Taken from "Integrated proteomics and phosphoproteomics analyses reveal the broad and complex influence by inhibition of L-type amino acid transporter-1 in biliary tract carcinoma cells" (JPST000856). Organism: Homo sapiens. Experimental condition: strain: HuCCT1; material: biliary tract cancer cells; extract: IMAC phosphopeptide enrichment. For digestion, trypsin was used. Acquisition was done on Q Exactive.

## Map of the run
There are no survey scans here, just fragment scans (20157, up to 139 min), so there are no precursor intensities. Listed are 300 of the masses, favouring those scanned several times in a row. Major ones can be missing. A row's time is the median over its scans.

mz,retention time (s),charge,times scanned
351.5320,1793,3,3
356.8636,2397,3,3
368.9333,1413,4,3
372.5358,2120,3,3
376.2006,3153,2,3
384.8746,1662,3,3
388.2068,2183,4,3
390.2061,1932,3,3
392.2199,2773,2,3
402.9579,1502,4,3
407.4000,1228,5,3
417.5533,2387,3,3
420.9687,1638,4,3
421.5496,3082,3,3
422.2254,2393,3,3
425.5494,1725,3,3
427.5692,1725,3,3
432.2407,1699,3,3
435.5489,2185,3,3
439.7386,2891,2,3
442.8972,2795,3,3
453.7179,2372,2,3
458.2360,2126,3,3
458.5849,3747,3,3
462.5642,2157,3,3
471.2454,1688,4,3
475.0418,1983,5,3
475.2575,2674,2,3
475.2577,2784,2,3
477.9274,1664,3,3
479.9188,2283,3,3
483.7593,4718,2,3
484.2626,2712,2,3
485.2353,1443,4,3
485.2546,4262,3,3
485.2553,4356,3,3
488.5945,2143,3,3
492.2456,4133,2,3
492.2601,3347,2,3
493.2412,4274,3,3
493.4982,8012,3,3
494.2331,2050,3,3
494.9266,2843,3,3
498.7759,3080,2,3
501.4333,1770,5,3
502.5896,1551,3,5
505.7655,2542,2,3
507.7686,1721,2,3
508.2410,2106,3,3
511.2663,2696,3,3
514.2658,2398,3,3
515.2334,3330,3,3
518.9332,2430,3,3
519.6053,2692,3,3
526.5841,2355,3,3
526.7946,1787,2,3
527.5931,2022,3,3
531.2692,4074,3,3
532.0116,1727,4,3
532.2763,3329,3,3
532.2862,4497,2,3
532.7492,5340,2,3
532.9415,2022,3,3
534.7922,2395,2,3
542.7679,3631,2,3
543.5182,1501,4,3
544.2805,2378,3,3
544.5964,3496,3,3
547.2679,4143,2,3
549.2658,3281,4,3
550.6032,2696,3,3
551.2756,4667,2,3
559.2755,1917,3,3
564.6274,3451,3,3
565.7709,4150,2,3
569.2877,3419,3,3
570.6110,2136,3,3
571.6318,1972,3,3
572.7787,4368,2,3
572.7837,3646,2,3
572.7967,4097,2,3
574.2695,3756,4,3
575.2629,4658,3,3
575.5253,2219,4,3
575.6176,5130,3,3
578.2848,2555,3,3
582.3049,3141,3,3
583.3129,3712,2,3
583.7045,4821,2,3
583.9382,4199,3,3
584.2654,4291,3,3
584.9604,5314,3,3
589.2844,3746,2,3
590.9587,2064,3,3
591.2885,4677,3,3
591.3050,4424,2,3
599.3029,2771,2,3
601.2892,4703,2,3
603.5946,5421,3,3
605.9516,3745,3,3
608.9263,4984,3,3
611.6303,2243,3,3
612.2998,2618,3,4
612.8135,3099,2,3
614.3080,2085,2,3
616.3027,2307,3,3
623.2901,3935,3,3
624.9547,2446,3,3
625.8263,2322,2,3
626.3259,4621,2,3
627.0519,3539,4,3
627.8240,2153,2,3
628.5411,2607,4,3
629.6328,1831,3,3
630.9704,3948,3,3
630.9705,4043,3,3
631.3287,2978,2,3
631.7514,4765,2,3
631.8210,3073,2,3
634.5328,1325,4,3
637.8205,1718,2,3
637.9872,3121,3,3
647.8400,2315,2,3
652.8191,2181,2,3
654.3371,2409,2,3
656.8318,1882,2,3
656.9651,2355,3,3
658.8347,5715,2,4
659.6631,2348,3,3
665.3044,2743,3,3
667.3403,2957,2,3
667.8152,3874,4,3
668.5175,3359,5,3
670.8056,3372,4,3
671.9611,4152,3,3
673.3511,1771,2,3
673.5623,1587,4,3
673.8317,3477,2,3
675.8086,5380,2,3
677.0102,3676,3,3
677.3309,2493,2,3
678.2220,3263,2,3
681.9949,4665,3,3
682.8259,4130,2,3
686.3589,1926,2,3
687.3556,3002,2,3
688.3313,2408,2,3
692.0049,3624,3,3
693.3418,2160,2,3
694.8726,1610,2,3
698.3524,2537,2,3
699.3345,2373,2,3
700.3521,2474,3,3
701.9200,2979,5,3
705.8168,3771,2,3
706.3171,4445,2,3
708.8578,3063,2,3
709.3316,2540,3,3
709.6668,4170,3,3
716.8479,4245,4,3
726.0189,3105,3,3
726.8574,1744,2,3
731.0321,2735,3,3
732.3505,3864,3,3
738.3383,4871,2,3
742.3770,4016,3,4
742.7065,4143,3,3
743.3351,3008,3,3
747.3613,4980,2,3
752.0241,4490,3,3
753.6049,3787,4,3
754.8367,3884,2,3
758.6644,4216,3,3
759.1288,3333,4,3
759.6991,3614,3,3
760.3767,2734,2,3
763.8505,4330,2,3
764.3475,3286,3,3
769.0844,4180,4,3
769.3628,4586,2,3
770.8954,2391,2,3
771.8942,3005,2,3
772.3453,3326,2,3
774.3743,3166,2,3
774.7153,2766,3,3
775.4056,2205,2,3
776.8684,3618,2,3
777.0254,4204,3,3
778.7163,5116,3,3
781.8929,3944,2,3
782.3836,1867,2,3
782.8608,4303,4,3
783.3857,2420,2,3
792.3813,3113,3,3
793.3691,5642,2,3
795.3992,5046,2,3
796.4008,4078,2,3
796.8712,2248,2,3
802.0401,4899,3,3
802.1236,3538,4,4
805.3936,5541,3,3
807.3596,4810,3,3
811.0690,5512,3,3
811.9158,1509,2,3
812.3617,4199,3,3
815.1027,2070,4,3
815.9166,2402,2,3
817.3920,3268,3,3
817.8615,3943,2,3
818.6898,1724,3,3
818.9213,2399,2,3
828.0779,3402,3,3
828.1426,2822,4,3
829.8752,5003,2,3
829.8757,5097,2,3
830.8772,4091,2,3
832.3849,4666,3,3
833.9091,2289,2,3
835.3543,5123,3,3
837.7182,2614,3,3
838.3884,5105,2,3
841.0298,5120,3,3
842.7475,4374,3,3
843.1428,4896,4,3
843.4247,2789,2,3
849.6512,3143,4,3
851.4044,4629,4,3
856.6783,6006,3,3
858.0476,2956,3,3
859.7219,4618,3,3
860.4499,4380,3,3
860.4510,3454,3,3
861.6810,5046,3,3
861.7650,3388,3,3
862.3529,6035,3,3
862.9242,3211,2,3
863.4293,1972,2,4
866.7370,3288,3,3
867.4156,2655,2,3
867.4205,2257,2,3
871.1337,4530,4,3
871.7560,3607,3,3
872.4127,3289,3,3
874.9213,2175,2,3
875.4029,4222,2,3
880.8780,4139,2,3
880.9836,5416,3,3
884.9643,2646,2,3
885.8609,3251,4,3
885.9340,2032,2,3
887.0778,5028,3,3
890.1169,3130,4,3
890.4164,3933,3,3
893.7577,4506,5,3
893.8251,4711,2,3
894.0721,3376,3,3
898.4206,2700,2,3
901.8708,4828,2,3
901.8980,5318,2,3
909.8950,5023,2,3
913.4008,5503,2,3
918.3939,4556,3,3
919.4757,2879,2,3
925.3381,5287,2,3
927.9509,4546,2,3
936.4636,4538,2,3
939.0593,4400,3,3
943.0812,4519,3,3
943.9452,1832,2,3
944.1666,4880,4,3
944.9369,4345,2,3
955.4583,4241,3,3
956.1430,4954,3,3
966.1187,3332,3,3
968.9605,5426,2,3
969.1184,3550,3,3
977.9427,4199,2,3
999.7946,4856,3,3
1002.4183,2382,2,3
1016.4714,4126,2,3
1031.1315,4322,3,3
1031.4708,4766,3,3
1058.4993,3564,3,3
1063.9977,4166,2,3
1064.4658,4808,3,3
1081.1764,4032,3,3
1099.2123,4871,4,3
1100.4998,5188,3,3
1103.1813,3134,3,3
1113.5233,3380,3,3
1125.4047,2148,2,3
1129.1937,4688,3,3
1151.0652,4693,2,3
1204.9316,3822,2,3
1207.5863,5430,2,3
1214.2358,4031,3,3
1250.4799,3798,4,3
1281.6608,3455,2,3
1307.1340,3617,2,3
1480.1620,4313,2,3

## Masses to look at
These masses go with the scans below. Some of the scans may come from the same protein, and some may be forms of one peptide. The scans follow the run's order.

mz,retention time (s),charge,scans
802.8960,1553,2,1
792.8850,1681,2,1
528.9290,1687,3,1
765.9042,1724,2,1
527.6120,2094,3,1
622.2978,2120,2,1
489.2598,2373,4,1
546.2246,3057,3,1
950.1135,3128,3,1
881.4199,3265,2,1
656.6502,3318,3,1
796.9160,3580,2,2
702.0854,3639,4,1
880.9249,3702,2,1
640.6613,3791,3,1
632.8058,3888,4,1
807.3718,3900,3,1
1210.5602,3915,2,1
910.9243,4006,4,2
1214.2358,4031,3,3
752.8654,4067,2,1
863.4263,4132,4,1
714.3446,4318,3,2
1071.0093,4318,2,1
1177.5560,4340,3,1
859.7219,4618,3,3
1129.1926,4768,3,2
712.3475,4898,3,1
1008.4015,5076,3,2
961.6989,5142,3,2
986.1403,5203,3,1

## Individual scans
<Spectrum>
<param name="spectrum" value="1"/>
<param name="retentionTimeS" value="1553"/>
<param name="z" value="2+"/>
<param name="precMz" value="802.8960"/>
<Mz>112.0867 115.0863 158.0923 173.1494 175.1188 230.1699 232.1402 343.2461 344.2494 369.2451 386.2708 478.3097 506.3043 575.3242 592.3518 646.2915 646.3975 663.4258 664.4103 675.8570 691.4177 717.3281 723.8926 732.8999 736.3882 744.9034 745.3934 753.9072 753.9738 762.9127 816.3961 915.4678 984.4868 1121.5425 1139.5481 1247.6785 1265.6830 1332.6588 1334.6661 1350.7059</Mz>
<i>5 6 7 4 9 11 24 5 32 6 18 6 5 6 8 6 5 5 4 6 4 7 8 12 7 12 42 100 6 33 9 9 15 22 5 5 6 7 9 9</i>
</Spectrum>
What it could be:
* [+229.1629]-RHS[+79.9663]VVAGGGGGEGR, probability 99%
From: La-related protein 1 (LARP1, Q6PKG0)
What each peak is: [(112.09, "immonium R-NH3"), (158.09, "y1-NH3"), (175.12, "y1"), (230.17, "intact tag"), (232.14, "y2"), (386.27, "b1"), (506.30, "b2-NH3"), (592.35, "b3-H3PO4"), (646.29, "y8"), (691.42, "b4-H3PO4"), (717.33, "y9"), (753.91, "p-H3PO4(2+)"), (816.40, "y10"), (915.47, "y11"), (984.49, "y12-H3PO4"), (1121.54, "y13-H3PO4")]

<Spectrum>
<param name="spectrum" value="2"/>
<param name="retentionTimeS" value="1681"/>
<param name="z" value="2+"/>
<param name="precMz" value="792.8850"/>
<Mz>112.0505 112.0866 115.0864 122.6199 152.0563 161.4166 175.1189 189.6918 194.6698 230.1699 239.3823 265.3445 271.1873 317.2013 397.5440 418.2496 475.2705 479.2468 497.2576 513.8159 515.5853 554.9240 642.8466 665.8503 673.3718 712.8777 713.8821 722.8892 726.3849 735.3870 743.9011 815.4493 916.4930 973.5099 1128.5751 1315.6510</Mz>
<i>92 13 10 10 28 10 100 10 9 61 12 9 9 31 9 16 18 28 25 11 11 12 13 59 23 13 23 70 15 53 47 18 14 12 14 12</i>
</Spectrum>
What it could be:
* [+229.1629]-STGPTAATGS[+79.9663]NRR, probability 98%
From: Vesicle-associated membrane protein 3 (VAMP3, Q15836)
What each peak is: [(112.09, "immonium R-NH3"), (175.12, "y1"), (230.17, "intact tag"), (317.20, "b1"), (418.25, "b2"), (475.27, "b3"), (673.37, "b5"), (743.90, "p-H3PO4(2+)"), (815.45, "b7"), (916.49, "b8"), (973.51, "b9")]

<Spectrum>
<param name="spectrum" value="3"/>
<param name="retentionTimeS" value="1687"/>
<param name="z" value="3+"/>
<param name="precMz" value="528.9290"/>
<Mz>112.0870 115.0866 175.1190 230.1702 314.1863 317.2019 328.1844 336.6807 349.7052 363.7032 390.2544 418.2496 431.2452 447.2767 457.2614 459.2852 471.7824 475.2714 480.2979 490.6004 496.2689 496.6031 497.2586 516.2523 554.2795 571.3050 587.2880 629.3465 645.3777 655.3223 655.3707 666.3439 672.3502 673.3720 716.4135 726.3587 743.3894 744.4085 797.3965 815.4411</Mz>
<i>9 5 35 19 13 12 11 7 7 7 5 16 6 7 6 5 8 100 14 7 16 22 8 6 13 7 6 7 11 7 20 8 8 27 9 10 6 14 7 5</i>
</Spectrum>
The same neutral mass as scan 2, at another charge and at about the same time. The peaks in common include scan 2's b1, b2, b3, b5, b7 and y1.
What it could be:
* [+229.1629]-STGPTAATGS[+79.9663]NRR, probability 90%
* [+229.1629]-STGPTAAT[+79.9663]GSNRR, probability 10%
Positional isomers that this scan does not fully resolve.
From: Vesicle-associated membrane protein 3 (VAMP3, Q15836)
What each peak is for the leading candidate: [(112.09, "immonium R-NH3"), (175.12, "y1"), (230.17, "intact tag"), (317.20, "b1"), (336.68, "y6-H3PO4(2+)"), (390.25, "a2"), (418.25, "b2"), (447.28, "a3"), (457.26, "b3-H2O"), (475.27, "b3"), (496.27, "p-H3PO4(3+)"), (496.60, "p-H3PO4(3+)+i"), (571.31, "y5-H3PO4"), (645.38, "a5"), (672.35, "y6-H3PO4"), (673.37, "b5"), (716.41, "a6"), (743.39, "y7-H3PO4"), (744.41, "b6"), (815.44, "b7")]

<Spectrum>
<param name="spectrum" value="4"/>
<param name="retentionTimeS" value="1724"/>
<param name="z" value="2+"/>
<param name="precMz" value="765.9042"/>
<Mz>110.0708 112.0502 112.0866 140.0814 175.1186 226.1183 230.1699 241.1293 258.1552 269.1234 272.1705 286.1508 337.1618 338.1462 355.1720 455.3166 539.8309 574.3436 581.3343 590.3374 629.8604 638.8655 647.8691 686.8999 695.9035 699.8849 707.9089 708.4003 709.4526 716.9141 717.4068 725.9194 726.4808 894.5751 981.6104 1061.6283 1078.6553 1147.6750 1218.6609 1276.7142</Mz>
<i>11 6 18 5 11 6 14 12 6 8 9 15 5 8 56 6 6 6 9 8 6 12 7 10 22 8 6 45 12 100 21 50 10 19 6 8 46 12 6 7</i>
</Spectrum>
What it could be: unassigned

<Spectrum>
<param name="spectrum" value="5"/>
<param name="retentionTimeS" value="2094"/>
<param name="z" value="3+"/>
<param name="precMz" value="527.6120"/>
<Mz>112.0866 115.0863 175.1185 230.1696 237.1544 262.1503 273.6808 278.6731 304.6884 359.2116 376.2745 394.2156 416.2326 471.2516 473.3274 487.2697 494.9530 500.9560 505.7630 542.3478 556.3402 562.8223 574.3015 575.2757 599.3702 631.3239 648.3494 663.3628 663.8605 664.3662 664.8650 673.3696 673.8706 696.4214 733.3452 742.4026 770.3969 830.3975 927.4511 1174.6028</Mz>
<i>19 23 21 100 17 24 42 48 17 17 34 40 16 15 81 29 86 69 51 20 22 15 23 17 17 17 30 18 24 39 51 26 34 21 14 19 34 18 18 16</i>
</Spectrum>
What it could be:
* [+229.1629]-EGASGRPGS[+79.9663]PK[+229.1629], probability 99%
From: TNFAIP3-interacting protein 1 (TNIP1, Q15025)
What each peak is: [(112.09, "immonium R-NH3"), (230.17, "intact tag"), (359.21, "b1"), (376.27, "y1"), (394.22, "b6(2+)"), (416.23, "b2"), (471.25, "b8(2+)"), (473.33, "y2"), (487.27, "b3"), (494.95, "p-H3PO4(3+)"), (505.76, "b9-H3PO4(2+)"), (542.35, "y3-H3PO4"), (562.82, "y10-H3PO4(2+)"), (574.30, "b4"), (599.37, "y4-H3PO4"), (631.32, "b5"), (696.42, "y5-H3PO4"), (770.40, "b6-NH3")]

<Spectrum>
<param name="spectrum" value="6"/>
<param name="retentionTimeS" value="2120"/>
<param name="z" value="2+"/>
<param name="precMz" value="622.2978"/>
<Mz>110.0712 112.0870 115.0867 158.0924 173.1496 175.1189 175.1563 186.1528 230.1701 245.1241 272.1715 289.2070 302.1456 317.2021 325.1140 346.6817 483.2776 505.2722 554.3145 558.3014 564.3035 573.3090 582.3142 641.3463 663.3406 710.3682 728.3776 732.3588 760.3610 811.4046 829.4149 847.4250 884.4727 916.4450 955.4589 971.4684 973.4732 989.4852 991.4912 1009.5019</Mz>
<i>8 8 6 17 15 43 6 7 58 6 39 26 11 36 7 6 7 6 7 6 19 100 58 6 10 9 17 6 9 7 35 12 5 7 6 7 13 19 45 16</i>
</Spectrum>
What it could be:
* [+229.1629]-SPS[+79.9663]ASSVGSR, probability 90%
From: Transcription intermediary factor 1-alpha (TRIM24, O15164)
What each peak is: [(112.09, "immonium R-NH3"), (158.09, "y1-NH3"), (175.12, "y1"), (230.17, "intact tag"), (245.12, "y2-NH3"), (289.21, "a1"), (302.15, "y3-NH3"), (317.20, "b1"), (483.28, "b3-H3PO4"), (505.27, "y5"), (554.31, "b4-H3PO4"), (573.31, "p-H3PO4(2+)"), (641.35, "b5-H3PO4"), (663.34, "y7"), (728.38, "b6-H3PO4"), (732.36, "y8-H3PO4"), (829.41, "y9-H3PO4"), (884.47, "b8-H3PO4")]

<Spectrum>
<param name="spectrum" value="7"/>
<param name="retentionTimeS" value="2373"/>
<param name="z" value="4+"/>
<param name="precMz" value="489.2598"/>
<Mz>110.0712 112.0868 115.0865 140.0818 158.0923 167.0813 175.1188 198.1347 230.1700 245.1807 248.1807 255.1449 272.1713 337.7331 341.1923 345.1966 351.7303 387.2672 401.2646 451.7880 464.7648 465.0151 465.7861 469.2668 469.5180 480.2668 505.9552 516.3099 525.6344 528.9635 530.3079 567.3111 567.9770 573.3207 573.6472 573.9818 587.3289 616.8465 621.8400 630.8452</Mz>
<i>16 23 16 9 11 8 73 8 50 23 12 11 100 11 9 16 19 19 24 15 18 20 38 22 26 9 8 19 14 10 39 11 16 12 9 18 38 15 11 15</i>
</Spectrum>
What it could be:
* [+229.1629]-DK[+229.1629]VEENSVRS[+79.9663]PR, probability 98%
From: PHD finger protein 3 (PHF3, Q92576)
What each peak is: [(112.09, "immonium R-NH3"), (158.09, "y1-NH3"), (175.12, "y1"), (230.17, "intact tag"), (255.14, "y2-NH3"), (272.17, "y2"), (341.19, "y3-H3PO4"), (345.20, "b1"), (351.73, "b2(2+)"), (401.26, "b3(2+)"), (464.76, "p-H3PO4(4+)"), (465.02, "p-H3PO4(4+)+i"), (465.79, "b4(2+)"), (505.96, "b9(3+)"), (530.31, "b5(2+)"), (587.33, "b6(2+)"), (621.84, "b7-H2O(2+)"), (630.85, "b7(2+)")]

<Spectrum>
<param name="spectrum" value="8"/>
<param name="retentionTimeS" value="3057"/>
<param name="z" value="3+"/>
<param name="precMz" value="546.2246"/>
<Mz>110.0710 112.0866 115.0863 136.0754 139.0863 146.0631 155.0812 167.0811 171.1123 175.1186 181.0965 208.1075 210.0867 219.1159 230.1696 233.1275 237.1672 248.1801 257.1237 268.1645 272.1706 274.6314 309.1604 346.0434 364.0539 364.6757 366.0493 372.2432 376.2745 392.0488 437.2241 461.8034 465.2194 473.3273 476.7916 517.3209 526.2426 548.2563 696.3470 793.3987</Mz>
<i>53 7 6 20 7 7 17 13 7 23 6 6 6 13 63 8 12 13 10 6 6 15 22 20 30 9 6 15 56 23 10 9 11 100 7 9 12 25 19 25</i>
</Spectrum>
What it could be: not identified

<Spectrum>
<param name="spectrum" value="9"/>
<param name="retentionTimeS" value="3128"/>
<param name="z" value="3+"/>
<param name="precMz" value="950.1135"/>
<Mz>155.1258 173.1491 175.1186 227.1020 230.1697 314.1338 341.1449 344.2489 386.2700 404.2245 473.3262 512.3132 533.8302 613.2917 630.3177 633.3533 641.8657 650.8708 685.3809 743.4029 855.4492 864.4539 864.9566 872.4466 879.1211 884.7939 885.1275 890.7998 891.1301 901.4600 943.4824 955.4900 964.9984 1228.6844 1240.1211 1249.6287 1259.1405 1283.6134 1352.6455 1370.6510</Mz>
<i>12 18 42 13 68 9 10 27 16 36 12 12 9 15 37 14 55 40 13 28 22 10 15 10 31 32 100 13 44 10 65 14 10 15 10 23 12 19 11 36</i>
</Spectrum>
What it could be:
* [+229.1629]-RGS[+79.9663]QK[+229.1629]STDS[+79.9663]PGADAELPESAAR, probability 50%
* [+229.1629]-RGSQK[+229.1629]S[+79.9663]TDS[+79.9663]PGADAELPESAAR, probability 20%
* [+229.1629]-RGSQK[+229.1629]ST[+79.9663]DS[+79.9663]PGADAELPESAAR, probability 15%
* something unlisted, probability 15%
Positional isomers that this scan does not fully resolve.
From: Beta/gamma crystallin domain-containing protein 1 (CRYBG1, Q9Y4K1)
What each peak is for the leading candidate: [(175.12, "y1"), (230.17, "intact tag"), (314.13, "int. PES"), (341.14, "int. PGAD"), (386.27, "b1"), (404.22, "y4"), (512.31, "b3-H3PO4"), (613.29, "y6-NH3"), (630.32, "y6"), (650.87, "b8-H3PO4(2+)"), (743.40, "y7"), (872.45, "y8"), (943.48, "y9"), (1283.61, "y13"), (1352.65, "y14-H3PO4")]

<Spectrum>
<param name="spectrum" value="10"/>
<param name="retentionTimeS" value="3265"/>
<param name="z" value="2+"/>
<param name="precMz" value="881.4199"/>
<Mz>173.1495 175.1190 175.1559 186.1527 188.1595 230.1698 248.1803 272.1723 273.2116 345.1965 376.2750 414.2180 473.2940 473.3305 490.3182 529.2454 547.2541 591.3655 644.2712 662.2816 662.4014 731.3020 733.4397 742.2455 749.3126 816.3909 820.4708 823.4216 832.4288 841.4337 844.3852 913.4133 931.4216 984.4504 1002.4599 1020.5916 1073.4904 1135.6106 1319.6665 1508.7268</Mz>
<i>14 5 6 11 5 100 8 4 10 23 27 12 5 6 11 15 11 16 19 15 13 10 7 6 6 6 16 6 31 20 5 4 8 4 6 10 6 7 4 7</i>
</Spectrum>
What it could be:
* [+229.1629]-DS[+79.9663]DDSISAATNK[+229.1629], probability 99%
From: Double-strand break repair protein MRE11 (MRE11, P49959)
What each peak is: [(230.17, "intact tag"), (345.20, "b1"), (376.28, "y1"), (414.22, "b2-H3PO4"), (473.29, "y2-NH3"), (490.32, "y2"), (529.25, "b3-H3PO4"), (591.37, "y3"), (644.27, "b4-H3PO4"), (662.40, "y4"), (731.30, "b5-H3PO4"), (733.44, "y5"), (742.25, "b4"), (820.47, "y6"), (832.43, "p-H3PO4(2+)"), (844.39, "b6-H3PO4"), (931.42, "b7-H3PO4"), (1002.46, "b8-H3PO4"), (1020.59, "y8"), (1073.49, "b9-H3PO4"), (1135.61, "y9"), (1319.67, "y11-H3PO4")]

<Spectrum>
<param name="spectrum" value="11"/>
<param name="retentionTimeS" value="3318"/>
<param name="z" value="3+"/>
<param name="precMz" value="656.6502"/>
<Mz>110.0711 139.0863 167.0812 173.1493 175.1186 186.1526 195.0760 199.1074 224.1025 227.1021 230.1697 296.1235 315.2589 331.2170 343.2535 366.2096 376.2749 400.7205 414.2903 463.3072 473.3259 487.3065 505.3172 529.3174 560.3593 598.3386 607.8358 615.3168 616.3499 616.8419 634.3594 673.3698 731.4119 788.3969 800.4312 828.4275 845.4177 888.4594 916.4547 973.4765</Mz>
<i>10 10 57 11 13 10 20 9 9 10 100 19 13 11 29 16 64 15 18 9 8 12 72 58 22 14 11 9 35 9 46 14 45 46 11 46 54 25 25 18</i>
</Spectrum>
What it could be:
* [+229.1629]-LADSGDGAGPS[+79.9663]PEEK[+229.1629], probability 99%
From: G-patch domain and KOW motifs-containing protein (GPKOW, Q92917)
What each peak is: [(199.11, "int. PE-CO"), (227.10, "int. PE"), (230.17, "intact tag"), (315.26, "a1"), (343.25, "b1"), (366.21, "y4(2+)"), (376.27, "y1"), (400.72, "y5-H3PO4(2+)"), (414.29, "b2"), (487.31, "y2-H2O"), (505.32, "y2"), (529.32, "b3"), (598.34, "b4-H2O"), (616.35, "b4"), (634.36, "y3"), (673.37, "b5"), (731.41, "y4"), (788.40, "b6"), (800.43, "y5-H3PO4"), (845.42, "b7"), (888.46, "a8"), (916.45, "b8"), (973.48, "b9")]

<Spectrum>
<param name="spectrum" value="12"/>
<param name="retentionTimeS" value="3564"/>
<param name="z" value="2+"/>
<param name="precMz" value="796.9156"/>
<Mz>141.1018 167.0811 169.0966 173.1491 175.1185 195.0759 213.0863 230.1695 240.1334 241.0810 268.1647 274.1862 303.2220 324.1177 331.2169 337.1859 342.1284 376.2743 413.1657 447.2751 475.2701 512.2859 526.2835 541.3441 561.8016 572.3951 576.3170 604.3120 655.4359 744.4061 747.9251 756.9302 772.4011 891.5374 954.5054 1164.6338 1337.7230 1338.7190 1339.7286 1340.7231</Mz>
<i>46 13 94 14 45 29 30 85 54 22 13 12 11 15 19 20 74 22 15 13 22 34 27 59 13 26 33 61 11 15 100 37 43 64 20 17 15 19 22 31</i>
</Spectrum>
What it could be:
* [+229.1629]-TGSEPALS[+79.9663]PAVVR, probability 99%
From: Breast cancer anti-estrogen resistance protein 3 (BCAR3, O75815)
What each peak is: [(175.12, "y1"), (230.17, "intact tag"), (268.16, "int. PAV"), (274.19, "y2"), (303.22, "a1"), (331.22, "b1"), (447.28, "a3"), (475.27, "b3"), (541.34, "y5"), (576.32, "a4"), (604.31, "b4"), (744.41, "a6"), (747.93, "p-H3PO4(2+)"), (772.40, "b6"), (891.54, "y9-H3PO4"), (954.51, "b8-H3PO4"), (1164.63, "y12-H3PO4")]

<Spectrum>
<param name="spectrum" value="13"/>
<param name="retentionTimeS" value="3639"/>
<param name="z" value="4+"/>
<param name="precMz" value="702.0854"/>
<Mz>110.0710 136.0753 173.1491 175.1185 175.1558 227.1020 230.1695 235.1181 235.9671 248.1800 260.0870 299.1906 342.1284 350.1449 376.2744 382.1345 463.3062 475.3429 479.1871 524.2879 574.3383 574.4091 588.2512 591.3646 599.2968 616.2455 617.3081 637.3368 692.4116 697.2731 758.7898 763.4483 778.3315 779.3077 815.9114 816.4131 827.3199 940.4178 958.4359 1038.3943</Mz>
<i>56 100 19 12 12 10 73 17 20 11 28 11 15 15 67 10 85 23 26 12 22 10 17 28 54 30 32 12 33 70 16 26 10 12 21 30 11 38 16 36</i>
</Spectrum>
What it could be:
* [+229.1629]-S[+79.9663]QGDPEDPHDEHYLLATQSK[+229.1629], probability 90%
From: Actin-related protein 8 (ACTR8, Q9H981)
What each peak is: [(110.07, "immonium H"), (136.08, "immonium Y"), (227.10, "int. PE"), (230.17, "intact tag"), (235.12, "int. PH"), (342.13, "int. DPE"), (350.14, "int. DPH"), (376.27, "y1"), (382.13, "int. HDE"), (463.31, "y2"), (479.19, "int. EDPH"), (574.34, "y3-NH3"), (591.36, "y3"), (599.30, "b4-H3PO4"), (616.25, "int. PHDEH"), (692.41, "y4"), (697.27, "b4"), (758.79, "b11(2+)"), (763.45, "y5"), (778.33, "b12-H3PO4(2+)"), (779.31, "int. PHDEHY"), (827.32, "b12(2+)"), (940.42, "b7-H3PO4"), (1038.39, "b7")]

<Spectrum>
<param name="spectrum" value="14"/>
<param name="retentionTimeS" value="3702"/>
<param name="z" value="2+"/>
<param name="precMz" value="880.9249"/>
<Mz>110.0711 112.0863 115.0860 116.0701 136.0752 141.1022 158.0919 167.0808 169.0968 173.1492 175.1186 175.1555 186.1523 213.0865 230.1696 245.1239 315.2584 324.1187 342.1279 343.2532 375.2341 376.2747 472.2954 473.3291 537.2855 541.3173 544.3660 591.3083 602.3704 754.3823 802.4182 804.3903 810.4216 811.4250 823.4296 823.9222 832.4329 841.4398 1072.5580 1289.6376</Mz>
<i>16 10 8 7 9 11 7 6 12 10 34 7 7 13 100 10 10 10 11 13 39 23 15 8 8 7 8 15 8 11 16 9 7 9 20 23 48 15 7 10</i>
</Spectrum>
What it could be:
* [+229.1629]-LES[+79.9663]YRPDTDLSR, probability 98%
From: Cyclin-Y (CCNY, Q8ND76)
What each peak is: [(112.09, "immonium R-NH3"), (136.08, "immonium Y"), (158.09, "y1-NH3"), (175.12, "y1"), (230.17, "intact tag"), (245.12, "y2-NH3"), (315.26, "a1"), (343.25, "b1"), (375.23, "y3"), (472.30, "b2"), (541.32, "b3-H3PO4"), (591.31, "y5"), (1072.56, "b7-H3PO4")]

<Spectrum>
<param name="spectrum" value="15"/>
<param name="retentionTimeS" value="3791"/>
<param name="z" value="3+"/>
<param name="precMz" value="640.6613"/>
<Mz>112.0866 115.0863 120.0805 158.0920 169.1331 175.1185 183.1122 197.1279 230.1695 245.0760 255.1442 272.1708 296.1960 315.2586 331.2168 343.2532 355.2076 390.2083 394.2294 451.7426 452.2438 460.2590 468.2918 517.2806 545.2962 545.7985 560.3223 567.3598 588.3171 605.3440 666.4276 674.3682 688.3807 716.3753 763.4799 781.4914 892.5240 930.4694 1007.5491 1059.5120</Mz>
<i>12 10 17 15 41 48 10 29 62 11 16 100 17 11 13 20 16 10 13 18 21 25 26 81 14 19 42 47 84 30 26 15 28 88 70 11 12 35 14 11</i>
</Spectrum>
What it could be:
* [+229.1629]-TEGAQVDEPVVIT[+79.9663]PR, probability 99%
From: Beta/gamma crystallin domain-containing protein 1 (CRYBG1, Q9Y4K1)
What each peak is: [(112.09, "immonium R-NH3"), (158.09, "y1-NH3"), (169.13, "int. PV-CO"), (175.12, "y1"), (197.13, "int. PV"), (230.17, "intact tag"), (245.08, "int. DE"), (255.14, "y2-NH3"), (272.17, "y2"), (296.20, "int. PVV"), (331.22, "b1"), (355.21, "y3-H3PO4"), (460.26, "b2"), (468.29, "y4-H3PO4"), (517.28, "b3"), (560.32, "a4"), (567.36, "y5-H3PO4"), (588.32, "b4"), (666.43, "y6-H3PO4"), (688.38, "a5"), (716.38, "b5"), (763.48, "y7-H3PO4"), (892.52, "y8-H3PO4"), (930.47, "b7"), (1007.55, "y9-H3PO4"), (1059.51, "b8")]

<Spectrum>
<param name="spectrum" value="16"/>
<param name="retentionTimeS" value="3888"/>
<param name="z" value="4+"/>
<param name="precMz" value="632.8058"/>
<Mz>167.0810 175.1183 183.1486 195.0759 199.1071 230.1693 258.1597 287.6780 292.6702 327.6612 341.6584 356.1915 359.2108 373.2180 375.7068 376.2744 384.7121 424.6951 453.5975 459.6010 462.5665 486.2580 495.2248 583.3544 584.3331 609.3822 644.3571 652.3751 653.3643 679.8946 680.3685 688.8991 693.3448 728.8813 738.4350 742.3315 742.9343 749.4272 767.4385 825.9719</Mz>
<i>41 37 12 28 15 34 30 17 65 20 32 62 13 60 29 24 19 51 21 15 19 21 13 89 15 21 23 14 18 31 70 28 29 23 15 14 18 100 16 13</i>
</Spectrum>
What it could be:
* [+229.1629]-ERS[+79.9663]PS[+79.9663]PLRGNVVPS[+79.9663]PLPTR, probability 99%
From: Calcium-regulated heat-stable protein 1 (CARHSP1, Q9Y2V2)
What each peak is: [(175.12, "y1"), (199.11, "int. PT"), (230.17, "intact tag"), (258.16, "b2(2+)"), (292.67, "b3-H3PO4(2+)"), (341.66, "b3(2+)"), (356.19, "y3-NH3"), (359.21, "b1"), (373.22, "y3"), (424.70, "b5-H3PO4(2+)"), (495.22, "b10(3+)"), (583.35, "y5"), (584.33, "b3-H3PO4"), (652.38, "y6-H3PO4"), (693.34, "b10-H3PO4(2+)"), (742.33, "b10(2+)"), (742.93, "y14-H3PO4(2+)"), (749.43, "y7-H3PO4")]

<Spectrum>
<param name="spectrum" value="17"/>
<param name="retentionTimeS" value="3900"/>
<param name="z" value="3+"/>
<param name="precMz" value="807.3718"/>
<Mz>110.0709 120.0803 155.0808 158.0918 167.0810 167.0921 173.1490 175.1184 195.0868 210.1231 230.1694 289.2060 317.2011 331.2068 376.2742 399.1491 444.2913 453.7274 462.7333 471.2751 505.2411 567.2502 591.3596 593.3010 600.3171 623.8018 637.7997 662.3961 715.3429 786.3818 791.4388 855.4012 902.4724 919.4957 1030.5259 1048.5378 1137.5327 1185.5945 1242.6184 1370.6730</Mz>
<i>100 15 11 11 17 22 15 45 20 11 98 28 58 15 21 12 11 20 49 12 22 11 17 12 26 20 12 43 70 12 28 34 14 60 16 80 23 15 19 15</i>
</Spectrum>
What it could be:
* [+229.1629]-SPGEDAS[+79.9663]PGAGHEQEAFLGVR, probability 99%
From: Beta/gamma crystallin domain-containing protein 1 (CRYBG1, Q9Y4K1)
What each peak is: [(110.07, "immonium H"), (120.08, "immonium F"), (155.08, "int. PG"), (158.09, "y1-NH3"), (167.09, "int. GH-CO"), (175.12, "y1"), (195.09, "int. GH"), (230.17, "intact tag"), (289.21, "a1"), (317.20, "b1"), (331.21, "y3"), (399.15, "int. PGED"), (444.29, "y4"), (471.28, "b3"), (591.36, "y5"), (593.30, "y10(2+)"), (600.32, "b4"), (637.80, "b12-H3PO4(2+)"), (662.40, "y6"), (715.34, "b5"), (786.38, "b6"), (791.44, "y7"), (855.40, "b7-H3PO4"), (902.47, "y8-NH3"), (919.50, "y8"), (1030.53, "y9-H2O"), (1048.54, "y9"), (1137.53, "b11-H3PO4"), (1185.59, "y10"), (1242.62, "y11"), (1370.67, "y13")]

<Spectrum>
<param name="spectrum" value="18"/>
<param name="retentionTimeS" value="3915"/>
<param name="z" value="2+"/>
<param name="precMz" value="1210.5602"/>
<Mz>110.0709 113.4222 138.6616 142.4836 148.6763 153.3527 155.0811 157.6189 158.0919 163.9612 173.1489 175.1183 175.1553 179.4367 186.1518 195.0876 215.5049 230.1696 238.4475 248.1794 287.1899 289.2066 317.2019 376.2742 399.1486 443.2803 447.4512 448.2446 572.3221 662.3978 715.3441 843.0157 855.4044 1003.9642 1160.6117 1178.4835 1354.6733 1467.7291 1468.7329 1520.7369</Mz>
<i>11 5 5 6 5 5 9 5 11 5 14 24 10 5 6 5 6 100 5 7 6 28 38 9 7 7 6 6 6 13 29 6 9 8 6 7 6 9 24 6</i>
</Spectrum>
The same neutral mass as scan 17, at another charge and at about the same time. The peaks in common include scan 17's b1, b5, y1 and y6.
What it could be:
* [+229.1629]-SPGEDAS[+79.9663]PGAGHEQEAFLGVR, probability 90%
From: Beta/gamma crystallin domain-containing protein 1 (CRYBG1, Q9Y4K1)
What each peak is: [(110.07, "immonium H"), (158.09, "y1-NH3"), (175.12, "y1"), (230.17, "intact tag"), (289.21, "a1"), (317.20, "b1"), (399.15, "int. PGED"), (443.28, "a3"), (662.40, "y6"), (715.34, "b5"), (855.40, "b7-H3PO4"), (1178.48, "b10"), (1467.73, "y14")]

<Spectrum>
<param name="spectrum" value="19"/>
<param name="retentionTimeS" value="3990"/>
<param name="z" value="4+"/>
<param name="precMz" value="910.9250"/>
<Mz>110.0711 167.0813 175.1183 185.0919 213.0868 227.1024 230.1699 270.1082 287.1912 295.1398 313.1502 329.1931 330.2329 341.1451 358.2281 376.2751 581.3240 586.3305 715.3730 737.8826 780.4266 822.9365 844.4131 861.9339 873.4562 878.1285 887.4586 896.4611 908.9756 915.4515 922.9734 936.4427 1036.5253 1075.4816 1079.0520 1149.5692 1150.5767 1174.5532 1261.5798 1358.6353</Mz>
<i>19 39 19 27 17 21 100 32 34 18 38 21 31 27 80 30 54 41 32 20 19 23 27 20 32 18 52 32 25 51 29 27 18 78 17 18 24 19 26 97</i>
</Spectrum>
What it could be:
* [+229.1629]-GAPGS[+79.9663]PTQERPAGGLGEAPN[+0.9840]GAPSVC[+57.0215]AEEGSLGPR, probability 60%
* [+229.1629]-GAPGS[+79.9663]PTQERPAGGLGEAPNGAPSVC[+57.0215]AEEGSLGPR selected as M+1, probability 25%
Deamidation and a 13C precursor both add about 1 Da.
From: Beta/gamma crystallin domain-containing protein 1 (CRYBG1, Q9Y4K1)
What each peak is for the leading candidate: [(167.08, "int. PS-H2O"), (175.12, "y1"), (185.09, "int. PS"), (213.09, "int. PN[+0.9840]"), (230.17, "intact tag"), (270.11, "int. PN[+0.9840]G"), (287.19, "b1"), (313.15, "int. GAPS"), (329.19, "y3"), (330.23, "a2"), (341.15, "int. APN[+0.9840]G"), (358.23, "b2"), (581.32, "b5-H3PO4"), (586.33, "y6"), (715.37, "y7"), (737.88, "b14-H3PO4(2+)"), (822.94, "b16-H3PO4(2+)"), (844.41, "y8"), (887.46, "b17-H3PO4(2+)"), (915.45, "y9"), (922.97, "b18-H3PO4(2+)"), (936.44, "b17(2+)"), (1036.53, "b9-H3PO4"), (1075.48, "y10"), (1174.55, "y11"), (1261.58, "y12"), (1358.64, "y13")]

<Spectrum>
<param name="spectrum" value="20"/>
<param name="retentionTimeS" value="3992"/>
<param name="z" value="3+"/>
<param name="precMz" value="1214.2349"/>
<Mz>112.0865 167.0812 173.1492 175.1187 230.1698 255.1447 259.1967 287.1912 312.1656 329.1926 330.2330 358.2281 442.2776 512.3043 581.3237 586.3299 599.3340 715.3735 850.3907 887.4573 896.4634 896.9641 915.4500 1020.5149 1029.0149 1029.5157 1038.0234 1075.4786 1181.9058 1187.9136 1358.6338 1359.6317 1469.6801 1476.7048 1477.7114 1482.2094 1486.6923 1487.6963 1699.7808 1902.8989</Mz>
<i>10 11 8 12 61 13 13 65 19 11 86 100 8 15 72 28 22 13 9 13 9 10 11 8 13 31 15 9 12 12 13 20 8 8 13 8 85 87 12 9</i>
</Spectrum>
What it could be:
* [+229.1629]-GAPGSPT[+79.9663]QERPAGGLGEAPNGAPSVC[+57.0215]AEEGSLGPR selected as M+1, probability 65%
* [+229.1629]-GAPGS[+79.9663]PTQERPAGGLGEAPNGAPSVC[+57.0215]AEEGSLGPR selected as M+1, probability 20%
* something unlisted, probability 15%
Positional isomers that this scan does not fully resolve.
From: Beta/gamma crystallin domain-containing protein 1 (CRYBG1, Q9Y4K1)
What each peak is for the leading candidate: [(112.09, "immonium R-NH3"), (175.12, "y1"), (230.17, "intact tag"), (255.14, "y2-NH3"), (259.20, "a1"), (287.19, "b1"), (312.17, "y3-NH3"), (329.19, "y3"), (330.23, "a2"), (358.23, "b2"), (442.28, "y4"), (512.30, "b4"), (581.32, "b5-H2O"), (586.33, "y6"), (599.33, "b5"), (715.37, "y7"), (887.46, "b17-H3PO4(2+)"), (915.45, "y9"), (1075.48, "y10"), (1358.63, "y13"), (1359.63, "y13+i"), (1486.69, "y15"), (1487.70, "y15+i")]

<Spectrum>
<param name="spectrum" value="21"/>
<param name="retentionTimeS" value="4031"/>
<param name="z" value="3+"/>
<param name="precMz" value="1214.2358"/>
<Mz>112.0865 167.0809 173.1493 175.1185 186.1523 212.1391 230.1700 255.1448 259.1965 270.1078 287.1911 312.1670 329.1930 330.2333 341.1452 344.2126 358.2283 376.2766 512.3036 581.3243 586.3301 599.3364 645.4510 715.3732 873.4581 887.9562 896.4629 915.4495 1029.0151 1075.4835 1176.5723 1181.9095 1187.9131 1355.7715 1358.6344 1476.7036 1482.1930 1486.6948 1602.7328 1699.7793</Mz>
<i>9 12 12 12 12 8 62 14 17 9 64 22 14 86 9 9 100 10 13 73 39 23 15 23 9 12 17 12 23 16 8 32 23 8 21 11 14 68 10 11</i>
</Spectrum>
What it could be:
* [+229.1629]-GAPGS[+79.9663]PTQERPAGGLGEAPN[+0.9840]GAPSVC[+57.0215]AEEGSLGPR, probability 85%
* something unlisted, probability 15%
From: Beta/gamma crystallin domain-containing protein 1 (CRYBG1, Q9Y4K1)
What each peak is: [(112.09, "immonium R-NH3"), (175.12, "y1"), (230.17, "intact tag"), (255.14, "y2-NH3"), (259.20, "a1"), (270.11, "int. PN[+0.9840]G"), (287.19, "b1"), (312.17, "y3-NH3"), (329.19, "y3"), (330.23, "a2"), (341.15, "int. APN[+0.9840]G"), (358.23, "b2"), (512.30, "b4"), (581.32, "b5-H3PO4"), (586.33, "y6"), (715.37, "y7"), (915.45, "y9"), (1029.02, "b20-H3PO4(2+)"), (1075.48, "y10"), (1358.63, "y13"), (1486.69, "y15")]

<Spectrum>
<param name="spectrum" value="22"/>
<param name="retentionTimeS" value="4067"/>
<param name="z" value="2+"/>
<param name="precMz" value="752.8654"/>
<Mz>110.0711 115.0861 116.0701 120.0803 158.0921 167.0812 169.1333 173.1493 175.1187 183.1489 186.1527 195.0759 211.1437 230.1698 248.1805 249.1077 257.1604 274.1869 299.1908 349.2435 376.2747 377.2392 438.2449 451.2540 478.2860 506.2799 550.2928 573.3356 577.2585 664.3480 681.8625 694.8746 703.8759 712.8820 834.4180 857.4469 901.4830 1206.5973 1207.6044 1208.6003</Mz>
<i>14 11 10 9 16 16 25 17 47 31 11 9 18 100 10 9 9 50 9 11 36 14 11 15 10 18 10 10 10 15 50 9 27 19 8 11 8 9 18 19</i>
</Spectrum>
What it could be:
* [+229.1629]-FEGTTS[+79.9663]LGEVR, probability 65%
* [+229.1629]-FEGTT[+79.9663]SLGEVR, probability 30%
Positional isomers that this scan does not fully resolve.
From: Vacuolar protein sorting-associated protein 26B (VPS26B, Q4G0F5)
What each peak is for the leading candidate: [(120.08, "immonium F"), (158.09, "y1-NH3"), (175.12, "y1"), (230.17, "intact tag"), (257.16, "y2-NH3"), (274.19, "y2"), (349.24, "a1"), (377.24, "b1"), (478.29, "a2"), (506.28, "b2"), (573.34, "y5"), (664.35, "b4"), (703.88, "p-H3PO4(2+)"), (834.42, "b6-H3PO4")]

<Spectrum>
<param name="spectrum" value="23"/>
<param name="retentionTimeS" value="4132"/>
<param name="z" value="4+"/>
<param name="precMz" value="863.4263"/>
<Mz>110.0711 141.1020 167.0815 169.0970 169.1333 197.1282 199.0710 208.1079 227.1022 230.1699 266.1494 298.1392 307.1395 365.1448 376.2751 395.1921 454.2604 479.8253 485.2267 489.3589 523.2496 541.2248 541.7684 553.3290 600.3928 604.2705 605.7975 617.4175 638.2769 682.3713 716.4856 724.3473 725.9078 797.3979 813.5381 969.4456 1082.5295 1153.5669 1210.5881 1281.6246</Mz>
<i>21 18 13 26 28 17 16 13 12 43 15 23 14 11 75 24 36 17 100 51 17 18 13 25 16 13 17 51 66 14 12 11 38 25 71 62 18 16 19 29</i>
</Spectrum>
What it could be:
* [+229.1629]-SHVEDGDIAGAPASS[+79.9663]PEAPPAEQDPVQLK[+229.1629], probability 80%
* [+229.1629]-SHVEDGDIAGAPAS[+79.9663]SPEAPPAEQDPVQLK[+229.1629], probability 20%
Positional isomers that this scan does not fully resolve.
From: Ribosome-binding protein 1 (RRBP1, Q9P2E9)
What each peak is for the leading candidate: [(110.07, "immonium H"), (141.10, "int. AP-CO"), (169.10, "int. AP"), (169.13, "int. PV-CO"), (197.13, "int. PV"), (227.10, "int. PE"), (230.17, "intact tag"), (266.15, "int. APP"), (298.14, "int. PEA"), (376.28, "y1"), (395.19, "int. PEAP"), (454.26, "b2"), (485.23, "b7(2+)"), (489.36, "y2"), (523.25, "int. PPAEQ"), (541.22, "int. PAEQD"), (541.77, "b8(2+)"), (553.33, "b3"), (600.39, "y3-NH3"), (605.80, "b10(2+)"), (617.42, "y3"), (638.28, "int. PPAEQD"), (682.37, "b4"), (716.49, "y4"), (725.91, "y11(2+)"), (797.40, "b5"), (813.54, "y5"), (969.45, "b7"), (1082.53, "b8"), (1153.57, "b9"), (1210.59, "b10"), (1281.62, "b11")]

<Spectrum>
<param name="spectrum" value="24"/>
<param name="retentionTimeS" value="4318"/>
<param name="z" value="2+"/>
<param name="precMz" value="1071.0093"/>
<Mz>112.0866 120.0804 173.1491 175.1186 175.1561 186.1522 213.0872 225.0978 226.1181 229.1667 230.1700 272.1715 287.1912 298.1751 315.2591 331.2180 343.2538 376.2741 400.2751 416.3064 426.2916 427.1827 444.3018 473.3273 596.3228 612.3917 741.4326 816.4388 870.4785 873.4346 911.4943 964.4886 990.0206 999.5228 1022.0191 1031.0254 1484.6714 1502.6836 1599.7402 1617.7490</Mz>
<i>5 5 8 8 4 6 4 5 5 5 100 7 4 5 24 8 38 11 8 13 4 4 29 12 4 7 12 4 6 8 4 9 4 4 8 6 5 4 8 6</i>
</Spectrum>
What it could be:
* [+229.1629]-LTPAEEENNSFQRLS[+79.9663]P, probability 98%
From: Metaxin-3 (MTX3, Q5HYI7)
What each peak is: [(112.09, "immonium R-NH3"), (120.08, "immonium F"), (230.17, "intact tag"), (298.18, "y3-H3PO4"), (315.26, "a1"), (343.25, "b1"), (416.31, "a2"), (426.29, "b2-H2O"), (427.18, "int. PAEE"), (444.30, "b2"), (612.39, "b4"), (741.43, "b5"), (816.44, "y7-H3PO4"), (870.48, "b6"), (873.43, "b13(2+)"), (964.49, "b15-H3PO4(2+)"), (999.52, "b7"), (1022.02, "p-H3PO4(2+)"), (1502.68, "y13-H3PO4"), (1599.74, "y14-H3PO4")]

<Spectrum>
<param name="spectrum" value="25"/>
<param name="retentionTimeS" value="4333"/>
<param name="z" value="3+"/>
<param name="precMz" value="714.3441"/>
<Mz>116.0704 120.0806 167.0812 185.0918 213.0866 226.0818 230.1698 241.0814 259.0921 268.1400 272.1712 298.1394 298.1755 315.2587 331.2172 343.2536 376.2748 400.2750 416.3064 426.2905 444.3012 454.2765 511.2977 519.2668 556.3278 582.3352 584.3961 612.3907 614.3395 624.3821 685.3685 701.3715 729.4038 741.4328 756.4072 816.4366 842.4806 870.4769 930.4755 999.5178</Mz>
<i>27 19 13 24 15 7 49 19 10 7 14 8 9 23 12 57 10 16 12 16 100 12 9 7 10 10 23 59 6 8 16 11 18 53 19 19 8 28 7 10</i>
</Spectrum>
Same neutral mass as scan 24, in a different charge state and at about the same time. The peaks in common include scan 24's b1, b2, b4, b5, b6 and b7.
What it could be:
* [+229.1629]-LTPAEEENNSFQRLS[+79.9663]P, probability 99%
From: Metaxin-3 (MTX3, Q5HYI7)
What each peak is: [(116.07, "y1"), (120.08, "immonium F"), (185.09, "y2-H3PO4"), (230.17, "intact tag"), (241.08, "int. EE-H2O"), (259.09, "int. EE"), (298.14, "int. PAE"), (298.18, "y3-H3PO4"), (315.26, "a1"), (343.25, "b1"), (416.31, "a2"), (426.29, "b2-H2O"), (444.30, "b2"), (454.28, "y4-H3PO4"), (519.27, "int. SFQR"), (582.34, "y5-H3PO4"), (584.40, "a4"), (612.39, "b4"), (729.40, "y6-H3PO4"), (741.43, "b5"), (816.44, "y7-H3PO4"), (842.48, "a6"), (870.48, "b6"), (930.48, "y8-H3PO4"), (999.52, "b7")]

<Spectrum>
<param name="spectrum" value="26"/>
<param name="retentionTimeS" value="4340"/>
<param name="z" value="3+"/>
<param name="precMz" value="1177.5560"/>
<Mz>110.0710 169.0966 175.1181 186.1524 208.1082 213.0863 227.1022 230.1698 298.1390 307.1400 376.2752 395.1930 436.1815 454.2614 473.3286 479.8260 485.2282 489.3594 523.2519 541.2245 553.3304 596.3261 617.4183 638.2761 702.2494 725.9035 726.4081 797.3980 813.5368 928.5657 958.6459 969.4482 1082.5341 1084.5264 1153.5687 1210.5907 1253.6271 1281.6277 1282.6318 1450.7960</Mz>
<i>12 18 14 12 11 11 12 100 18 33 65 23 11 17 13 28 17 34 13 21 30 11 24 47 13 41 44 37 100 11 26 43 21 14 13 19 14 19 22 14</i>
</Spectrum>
What it could be:
* [+229.1629]-SHVEDGDIAGAPAS[+79.9663]S[+79.9663]PEAPPAEQDPVQLK[+229.1629], probability 99%
From: Ribosome-binding protein 1 (RRBP1, Q9P2E9)
What each peak is: [(110.07, "immonium H"), (169.10, "int. AP"), (213.09, "int. DP"), (227.10, "int. PE"), (230.17, "intact tag"), (298.14, "int. PEA"), (376.28, "y1"), (395.19, "int. PEAP"), (454.26, "b2"), (485.23, "b7(2+)"), (489.36, "y2"), (523.25, "int. PPAEQ"), (541.22, "int. PAEQD"), (553.33, "b3"), (617.42, "y3"), (638.28, "int. PPAEQD"), (725.90, "y11(2+)"), (726.41, "y11(2+)+i"), (797.40, "b5"), (813.54, "y5"), (928.57, "y6"), (969.45, "b7"), (1082.53, "b8"), (1153.57, "b9"), (1210.59, "b10"), (1253.63, "a11"), (1281.63, "b11"), (1282.63, "b11+i")]

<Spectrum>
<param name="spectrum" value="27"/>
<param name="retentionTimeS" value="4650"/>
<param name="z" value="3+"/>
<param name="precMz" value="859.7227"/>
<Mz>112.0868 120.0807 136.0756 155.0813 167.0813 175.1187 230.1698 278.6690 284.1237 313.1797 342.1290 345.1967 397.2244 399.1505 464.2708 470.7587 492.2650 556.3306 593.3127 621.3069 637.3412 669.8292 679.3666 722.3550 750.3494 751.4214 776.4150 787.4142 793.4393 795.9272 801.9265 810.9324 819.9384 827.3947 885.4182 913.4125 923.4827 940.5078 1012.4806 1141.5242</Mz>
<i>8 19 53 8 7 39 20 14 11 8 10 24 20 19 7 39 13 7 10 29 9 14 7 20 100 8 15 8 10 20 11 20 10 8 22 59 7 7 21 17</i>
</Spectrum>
What it could be:
* [+229.1629]-DFQEYVEPGEDFPAS[+79.9663]PQRR selected as M+1, probability 55%
* something unlisted, probability 45%
From: Cytoplasmic dynein 1 light intermediate chain 1 (DYNC1LI1, Q9Y6G9), if the peptide is right
What each peak is: [(112.09, "immonium R-NH3"), (120.08, "immonium F"), (136.08, "immonium Y"), (155.08, "int. PG"), (175.12, "y1"), (230.17, "intact tag"), (278.67, "y4(2+)"), (284.12, "int. EPG"), (313.18, "y5-H3PO4(2+)"), (345.20, "b1"), (397.22, "y7-H3PO4(2+)"), (399.15, "int. PGED"), (464.27, "a2"), (470.76, "y8-H3PO4(2+)"), (492.27, "b2"), (556.33, "y4"), (621.31, "y11-H3PO4(2+)"), (669.83, "y12-H3PO4(2+)"), (793.44, "y7-H3PO4"), (940.51, "y8-H3PO4")]

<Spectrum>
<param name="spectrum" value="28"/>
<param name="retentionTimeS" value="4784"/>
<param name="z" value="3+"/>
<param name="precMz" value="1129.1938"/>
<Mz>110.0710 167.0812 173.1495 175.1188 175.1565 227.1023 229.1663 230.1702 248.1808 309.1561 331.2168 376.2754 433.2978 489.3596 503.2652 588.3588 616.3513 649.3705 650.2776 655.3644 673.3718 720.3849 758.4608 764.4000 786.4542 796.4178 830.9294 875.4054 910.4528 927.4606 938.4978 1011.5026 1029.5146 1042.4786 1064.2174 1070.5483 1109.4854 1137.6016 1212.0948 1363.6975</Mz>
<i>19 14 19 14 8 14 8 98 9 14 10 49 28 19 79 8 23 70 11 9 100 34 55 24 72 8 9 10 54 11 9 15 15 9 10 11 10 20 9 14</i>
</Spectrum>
What it could be: none found

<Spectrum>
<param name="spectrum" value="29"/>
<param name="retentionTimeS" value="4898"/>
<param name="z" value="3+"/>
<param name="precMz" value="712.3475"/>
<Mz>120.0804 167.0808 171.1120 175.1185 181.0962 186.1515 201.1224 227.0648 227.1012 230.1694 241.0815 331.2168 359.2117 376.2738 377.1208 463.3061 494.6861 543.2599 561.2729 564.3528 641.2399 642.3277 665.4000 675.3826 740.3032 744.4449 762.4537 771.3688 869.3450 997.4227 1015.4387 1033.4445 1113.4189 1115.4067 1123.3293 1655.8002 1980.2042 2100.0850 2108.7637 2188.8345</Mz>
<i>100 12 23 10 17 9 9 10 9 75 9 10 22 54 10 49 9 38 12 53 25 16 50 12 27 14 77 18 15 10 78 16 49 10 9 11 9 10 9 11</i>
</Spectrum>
What it could be:
* [+229.1629]-ES[+79.9663]DVEEDIFPTTSK[+229.1629], probability 99%
From: Double-strand break repair protein MRE11 (MRE11, P49959)
What each peak is: [(120.08, "immonium F"), (230.17, "intact tag"), (331.22, "a1"), (359.21, "b1"), (376.27, "y1"), (463.31, "y2"), (543.26, "b3-H3PO4"), (564.35, "y3"), (641.24, "b3"), (642.33, "b4-H3PO4"), (665.40, "y4"), (740.30, "b4"), (744.44, "y5-H2O"), (762.45, "y5"), (771.37, "b5-H3PO4"), (869.35, "b5"), (1015.44, "b7-H3PO4"), (1113.42, "b7")]

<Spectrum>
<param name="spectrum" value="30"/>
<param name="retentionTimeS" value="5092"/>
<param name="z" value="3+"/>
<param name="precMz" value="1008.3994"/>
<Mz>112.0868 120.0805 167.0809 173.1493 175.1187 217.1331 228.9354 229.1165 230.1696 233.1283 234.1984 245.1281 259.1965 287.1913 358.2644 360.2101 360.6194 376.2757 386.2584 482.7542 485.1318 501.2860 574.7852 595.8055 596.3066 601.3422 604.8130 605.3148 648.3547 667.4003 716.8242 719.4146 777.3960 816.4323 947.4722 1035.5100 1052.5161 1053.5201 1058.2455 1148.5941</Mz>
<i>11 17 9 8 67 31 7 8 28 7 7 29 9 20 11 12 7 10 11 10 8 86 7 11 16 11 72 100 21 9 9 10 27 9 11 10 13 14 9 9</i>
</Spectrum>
What it could be:
* [+229.1629]-GVDFES[+79.9663]S[+79.9663]EDDDDDPFMNTSSLRR, probability 90%
From: Double-strand break repair protein MRE11 (MRE11, P49959)
What each peak is: [(112.09, "immonium R-NH3"), (120.08, "immonium F"), (175.12, "y1"), (217.13, "int. PF-CO"), (230.17, "intact tag"), (245.13, "int. PF"), (259.20, "a1"), (287.19, "b1"), (358.26, "a2"), (360.21, "y6(2+)"), (386.26, "b2"), (482.75, "y8(2+)"), (501.29, "b3"), (595.81, "y10-H2O(2+)"), (601.34, "y5-NH3"), (604.81, "y10(2+)"), (605.31, "y10(2+)+i"), (648.35, "b4"), (719.41, "y6"), (777.40, "b5"), (816.43, "y7-NH3"), (947.47, "y8-NH3")]

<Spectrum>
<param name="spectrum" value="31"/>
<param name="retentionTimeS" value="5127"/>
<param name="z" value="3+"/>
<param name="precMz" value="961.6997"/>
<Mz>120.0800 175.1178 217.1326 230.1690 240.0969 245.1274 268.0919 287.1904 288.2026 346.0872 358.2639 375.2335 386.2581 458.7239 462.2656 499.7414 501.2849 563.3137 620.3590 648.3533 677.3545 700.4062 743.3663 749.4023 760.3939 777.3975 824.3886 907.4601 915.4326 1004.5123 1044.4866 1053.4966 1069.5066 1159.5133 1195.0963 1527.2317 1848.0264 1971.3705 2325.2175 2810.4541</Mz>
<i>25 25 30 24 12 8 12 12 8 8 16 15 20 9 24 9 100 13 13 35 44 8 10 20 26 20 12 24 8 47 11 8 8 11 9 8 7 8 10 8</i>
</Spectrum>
Against scan 30, the neutral mass is about 140.10 Da lighter. The peaks in common include that scan's b1, b2, b3, b4, b5 and y1.
What it could be:
* [+229.1629]-GVDFES[+79.9663]S[+79.9663]EDDDDDPFM[+15.9949]NTSSLR, probability 99%
From: Double-strand break repair protein MRE11 (MRE11, P49959)
What each peak is: [(120.08, "immonium F"), (175.12, "y1"), (217.13, "int. PF-CO"), (230.17, "intact tag"), (245.13, "int. PF"), (287.19, "b1"), (288.20, "y2"), (346.09, "int. DDD"), (358.26, "a2"), (375.23, "y3"), (386.26, "b2"), (462.27, "y4"), (501.28, "b3"), (563.31, "y5"), (620.36, "a4"), (648.35, "b4"), (677.35, "y6"), (749.40, "a5"), (760.39, "y7-CH4SO"), (777.40, "b5"), (824.39, "y7"), (907.46, "y8-CH4SO"), (1004.51, "y9-CH4SO")]

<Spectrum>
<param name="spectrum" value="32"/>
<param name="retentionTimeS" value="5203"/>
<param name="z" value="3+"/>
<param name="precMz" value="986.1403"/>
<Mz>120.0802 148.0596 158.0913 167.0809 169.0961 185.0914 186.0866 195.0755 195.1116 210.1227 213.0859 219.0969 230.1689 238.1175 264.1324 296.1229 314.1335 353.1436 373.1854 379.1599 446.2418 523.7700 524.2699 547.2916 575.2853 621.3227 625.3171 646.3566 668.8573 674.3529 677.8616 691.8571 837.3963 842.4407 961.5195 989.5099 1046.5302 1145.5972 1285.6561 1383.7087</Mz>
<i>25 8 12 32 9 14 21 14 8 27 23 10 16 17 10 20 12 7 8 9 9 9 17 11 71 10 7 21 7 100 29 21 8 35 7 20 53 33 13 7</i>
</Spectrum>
What it could be: no reliable match

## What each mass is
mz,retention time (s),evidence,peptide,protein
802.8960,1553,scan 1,[+229.1629]-RHS[+79.9663]VVAGGGGGEGR,LARP1
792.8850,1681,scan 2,[+229.1629]-STGPTAATGS[+79.9663]NRR,VAMP3
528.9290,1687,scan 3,[+229.1629]-STGPTAATGS[+79.9663]NRR (site uncertain),VAMP3
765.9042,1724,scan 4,unassigned,-
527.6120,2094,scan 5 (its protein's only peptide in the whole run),[+229.1629]-EGASGRPGS[+79.9663]PK[+229.1629],TNIP1 (rests on one peptide)
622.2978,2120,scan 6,[+229.1629]-SPS[+79.9663]ASSVGSR,TRIM24
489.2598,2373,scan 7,[+229.1629]-DK[+229.1629]VEENSVRS[+79.9663]PR,PHF3
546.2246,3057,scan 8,unassigned,-
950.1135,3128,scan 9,[+229.1629]-RGS[+79.9663]QK[+229.1629]STDS[+79.9663]PGADAELPESAAR (site uncertain),CRYBG1
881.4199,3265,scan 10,[+229.1629]-DS[+79.9663]DDSISAATNK[+229.1629],MRE11
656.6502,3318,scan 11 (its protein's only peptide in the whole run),[+229.1629]-LADSGDGAGPS[+79.9663]PEEK[+229.1629],GPKOW (rests on one peptide)
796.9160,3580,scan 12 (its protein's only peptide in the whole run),[+229.1629]-TGSEPALS[+79.9663]PAVVR,BCAR3 (rests on one peptide)
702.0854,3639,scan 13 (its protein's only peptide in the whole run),[+229.1629]-S[+79.9663]QGDPEDPHDEHYLLATQSK[+229.1629],ACTR8 (rests on one peptide)
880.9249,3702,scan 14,[+229.1629]-LES[+79.9663]YRPDTDLSR,CCNY
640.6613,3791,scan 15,[+229.1629]-TEGAQVDEPVVIT[+79.9663]PR,CRYBG1
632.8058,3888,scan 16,[+229.1629]-ERS[+79.9663]PS[+79.9663]PLRGNVVPS[+79.9663]PLPTR,CARHSP1
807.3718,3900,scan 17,[+229.1629]-SPGEDAS[+79.9663]PGAGHEQEAFLGVR,CRYBG1
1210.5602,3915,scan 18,[+229.1629]-SPGEDAS[+79.9663]PGAGHEQEAFLGVR,CRYBG1
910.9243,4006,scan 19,[+229.1629]-GAPGS[+79.9663]PTQERPAGGLGEAPN[+0.9840]GAPSVC[+57.0215]AEEGSLGPR (uncertain),CRYBG1
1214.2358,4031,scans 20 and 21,[+229.1629]-GAPGS[+79.9663]PTQERPAGGLGEAPN[+0.9840]GAPSVC[+57.0215]AEEGSLGPR,CRYBG1
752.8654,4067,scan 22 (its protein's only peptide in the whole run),[+229.1629]-FEGTTS[+79.9663]LGEVR (site uncertain),VPS26B (rests on one peptide)
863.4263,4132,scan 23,[+229.1629]-SHVEDGDIAGAPASS[+79.9663]PEAPPAEQDPVQLK[+229.1629] (site uncertain),RRBP1
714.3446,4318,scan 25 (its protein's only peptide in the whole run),[+229.1629]-LTPAEEENNSFQRLS[+79.9663]P,MTX3 (rests on one peptide)
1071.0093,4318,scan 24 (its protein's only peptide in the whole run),[+229.1629]-LTPAEEENNSFQRLS[+79.9663]P,MTX3 (rests on one peptide)
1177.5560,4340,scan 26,[+229.1629]-SHVEDGDIAGAPAS[+79.9663]S[+79.9663]PEAPPAEQDPVQLK[+229.1629],RRBP1
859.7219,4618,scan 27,[+229.1629]-DFQEYVEPGEDFPAS[+79.9663]PQRR selected as M+1 (uncertain),"DYNC1LI1, if the peptide is right"
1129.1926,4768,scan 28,unassigned,-
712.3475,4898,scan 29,[+229.1629]-ES[+79.9663]DVEEDIFPTTSK[+229.1629],MRE11
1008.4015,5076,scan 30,[+229.1629]-GVDFES[+79.9663]S[+79.9663]EDDDDDPFMNTSSLRR,MRE11
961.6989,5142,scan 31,[+229.1629]-GVDFES[+79.9663]S[+79.9663]EDDDDDPFM[+15.9949]NTSSLR,MRE11
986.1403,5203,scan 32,unassigned,-

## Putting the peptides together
- Scans 9, 15, 17, 18, 19, 20 and 21: 4 peptides of Beta/gamma crystallin domain-containing protein 1 (CRYBG1, Q9Y4K1). These scans cover residues 274-329, 385-399 and 422-443 of its 2131 residues.
- Scans 10, 29, 30 and 31: 4 peptides of Double-strand break repair protein MRE11 (MRE11, P49959). These scans cover residues 557-568, 648-661 and 683-705 of its 708 residues.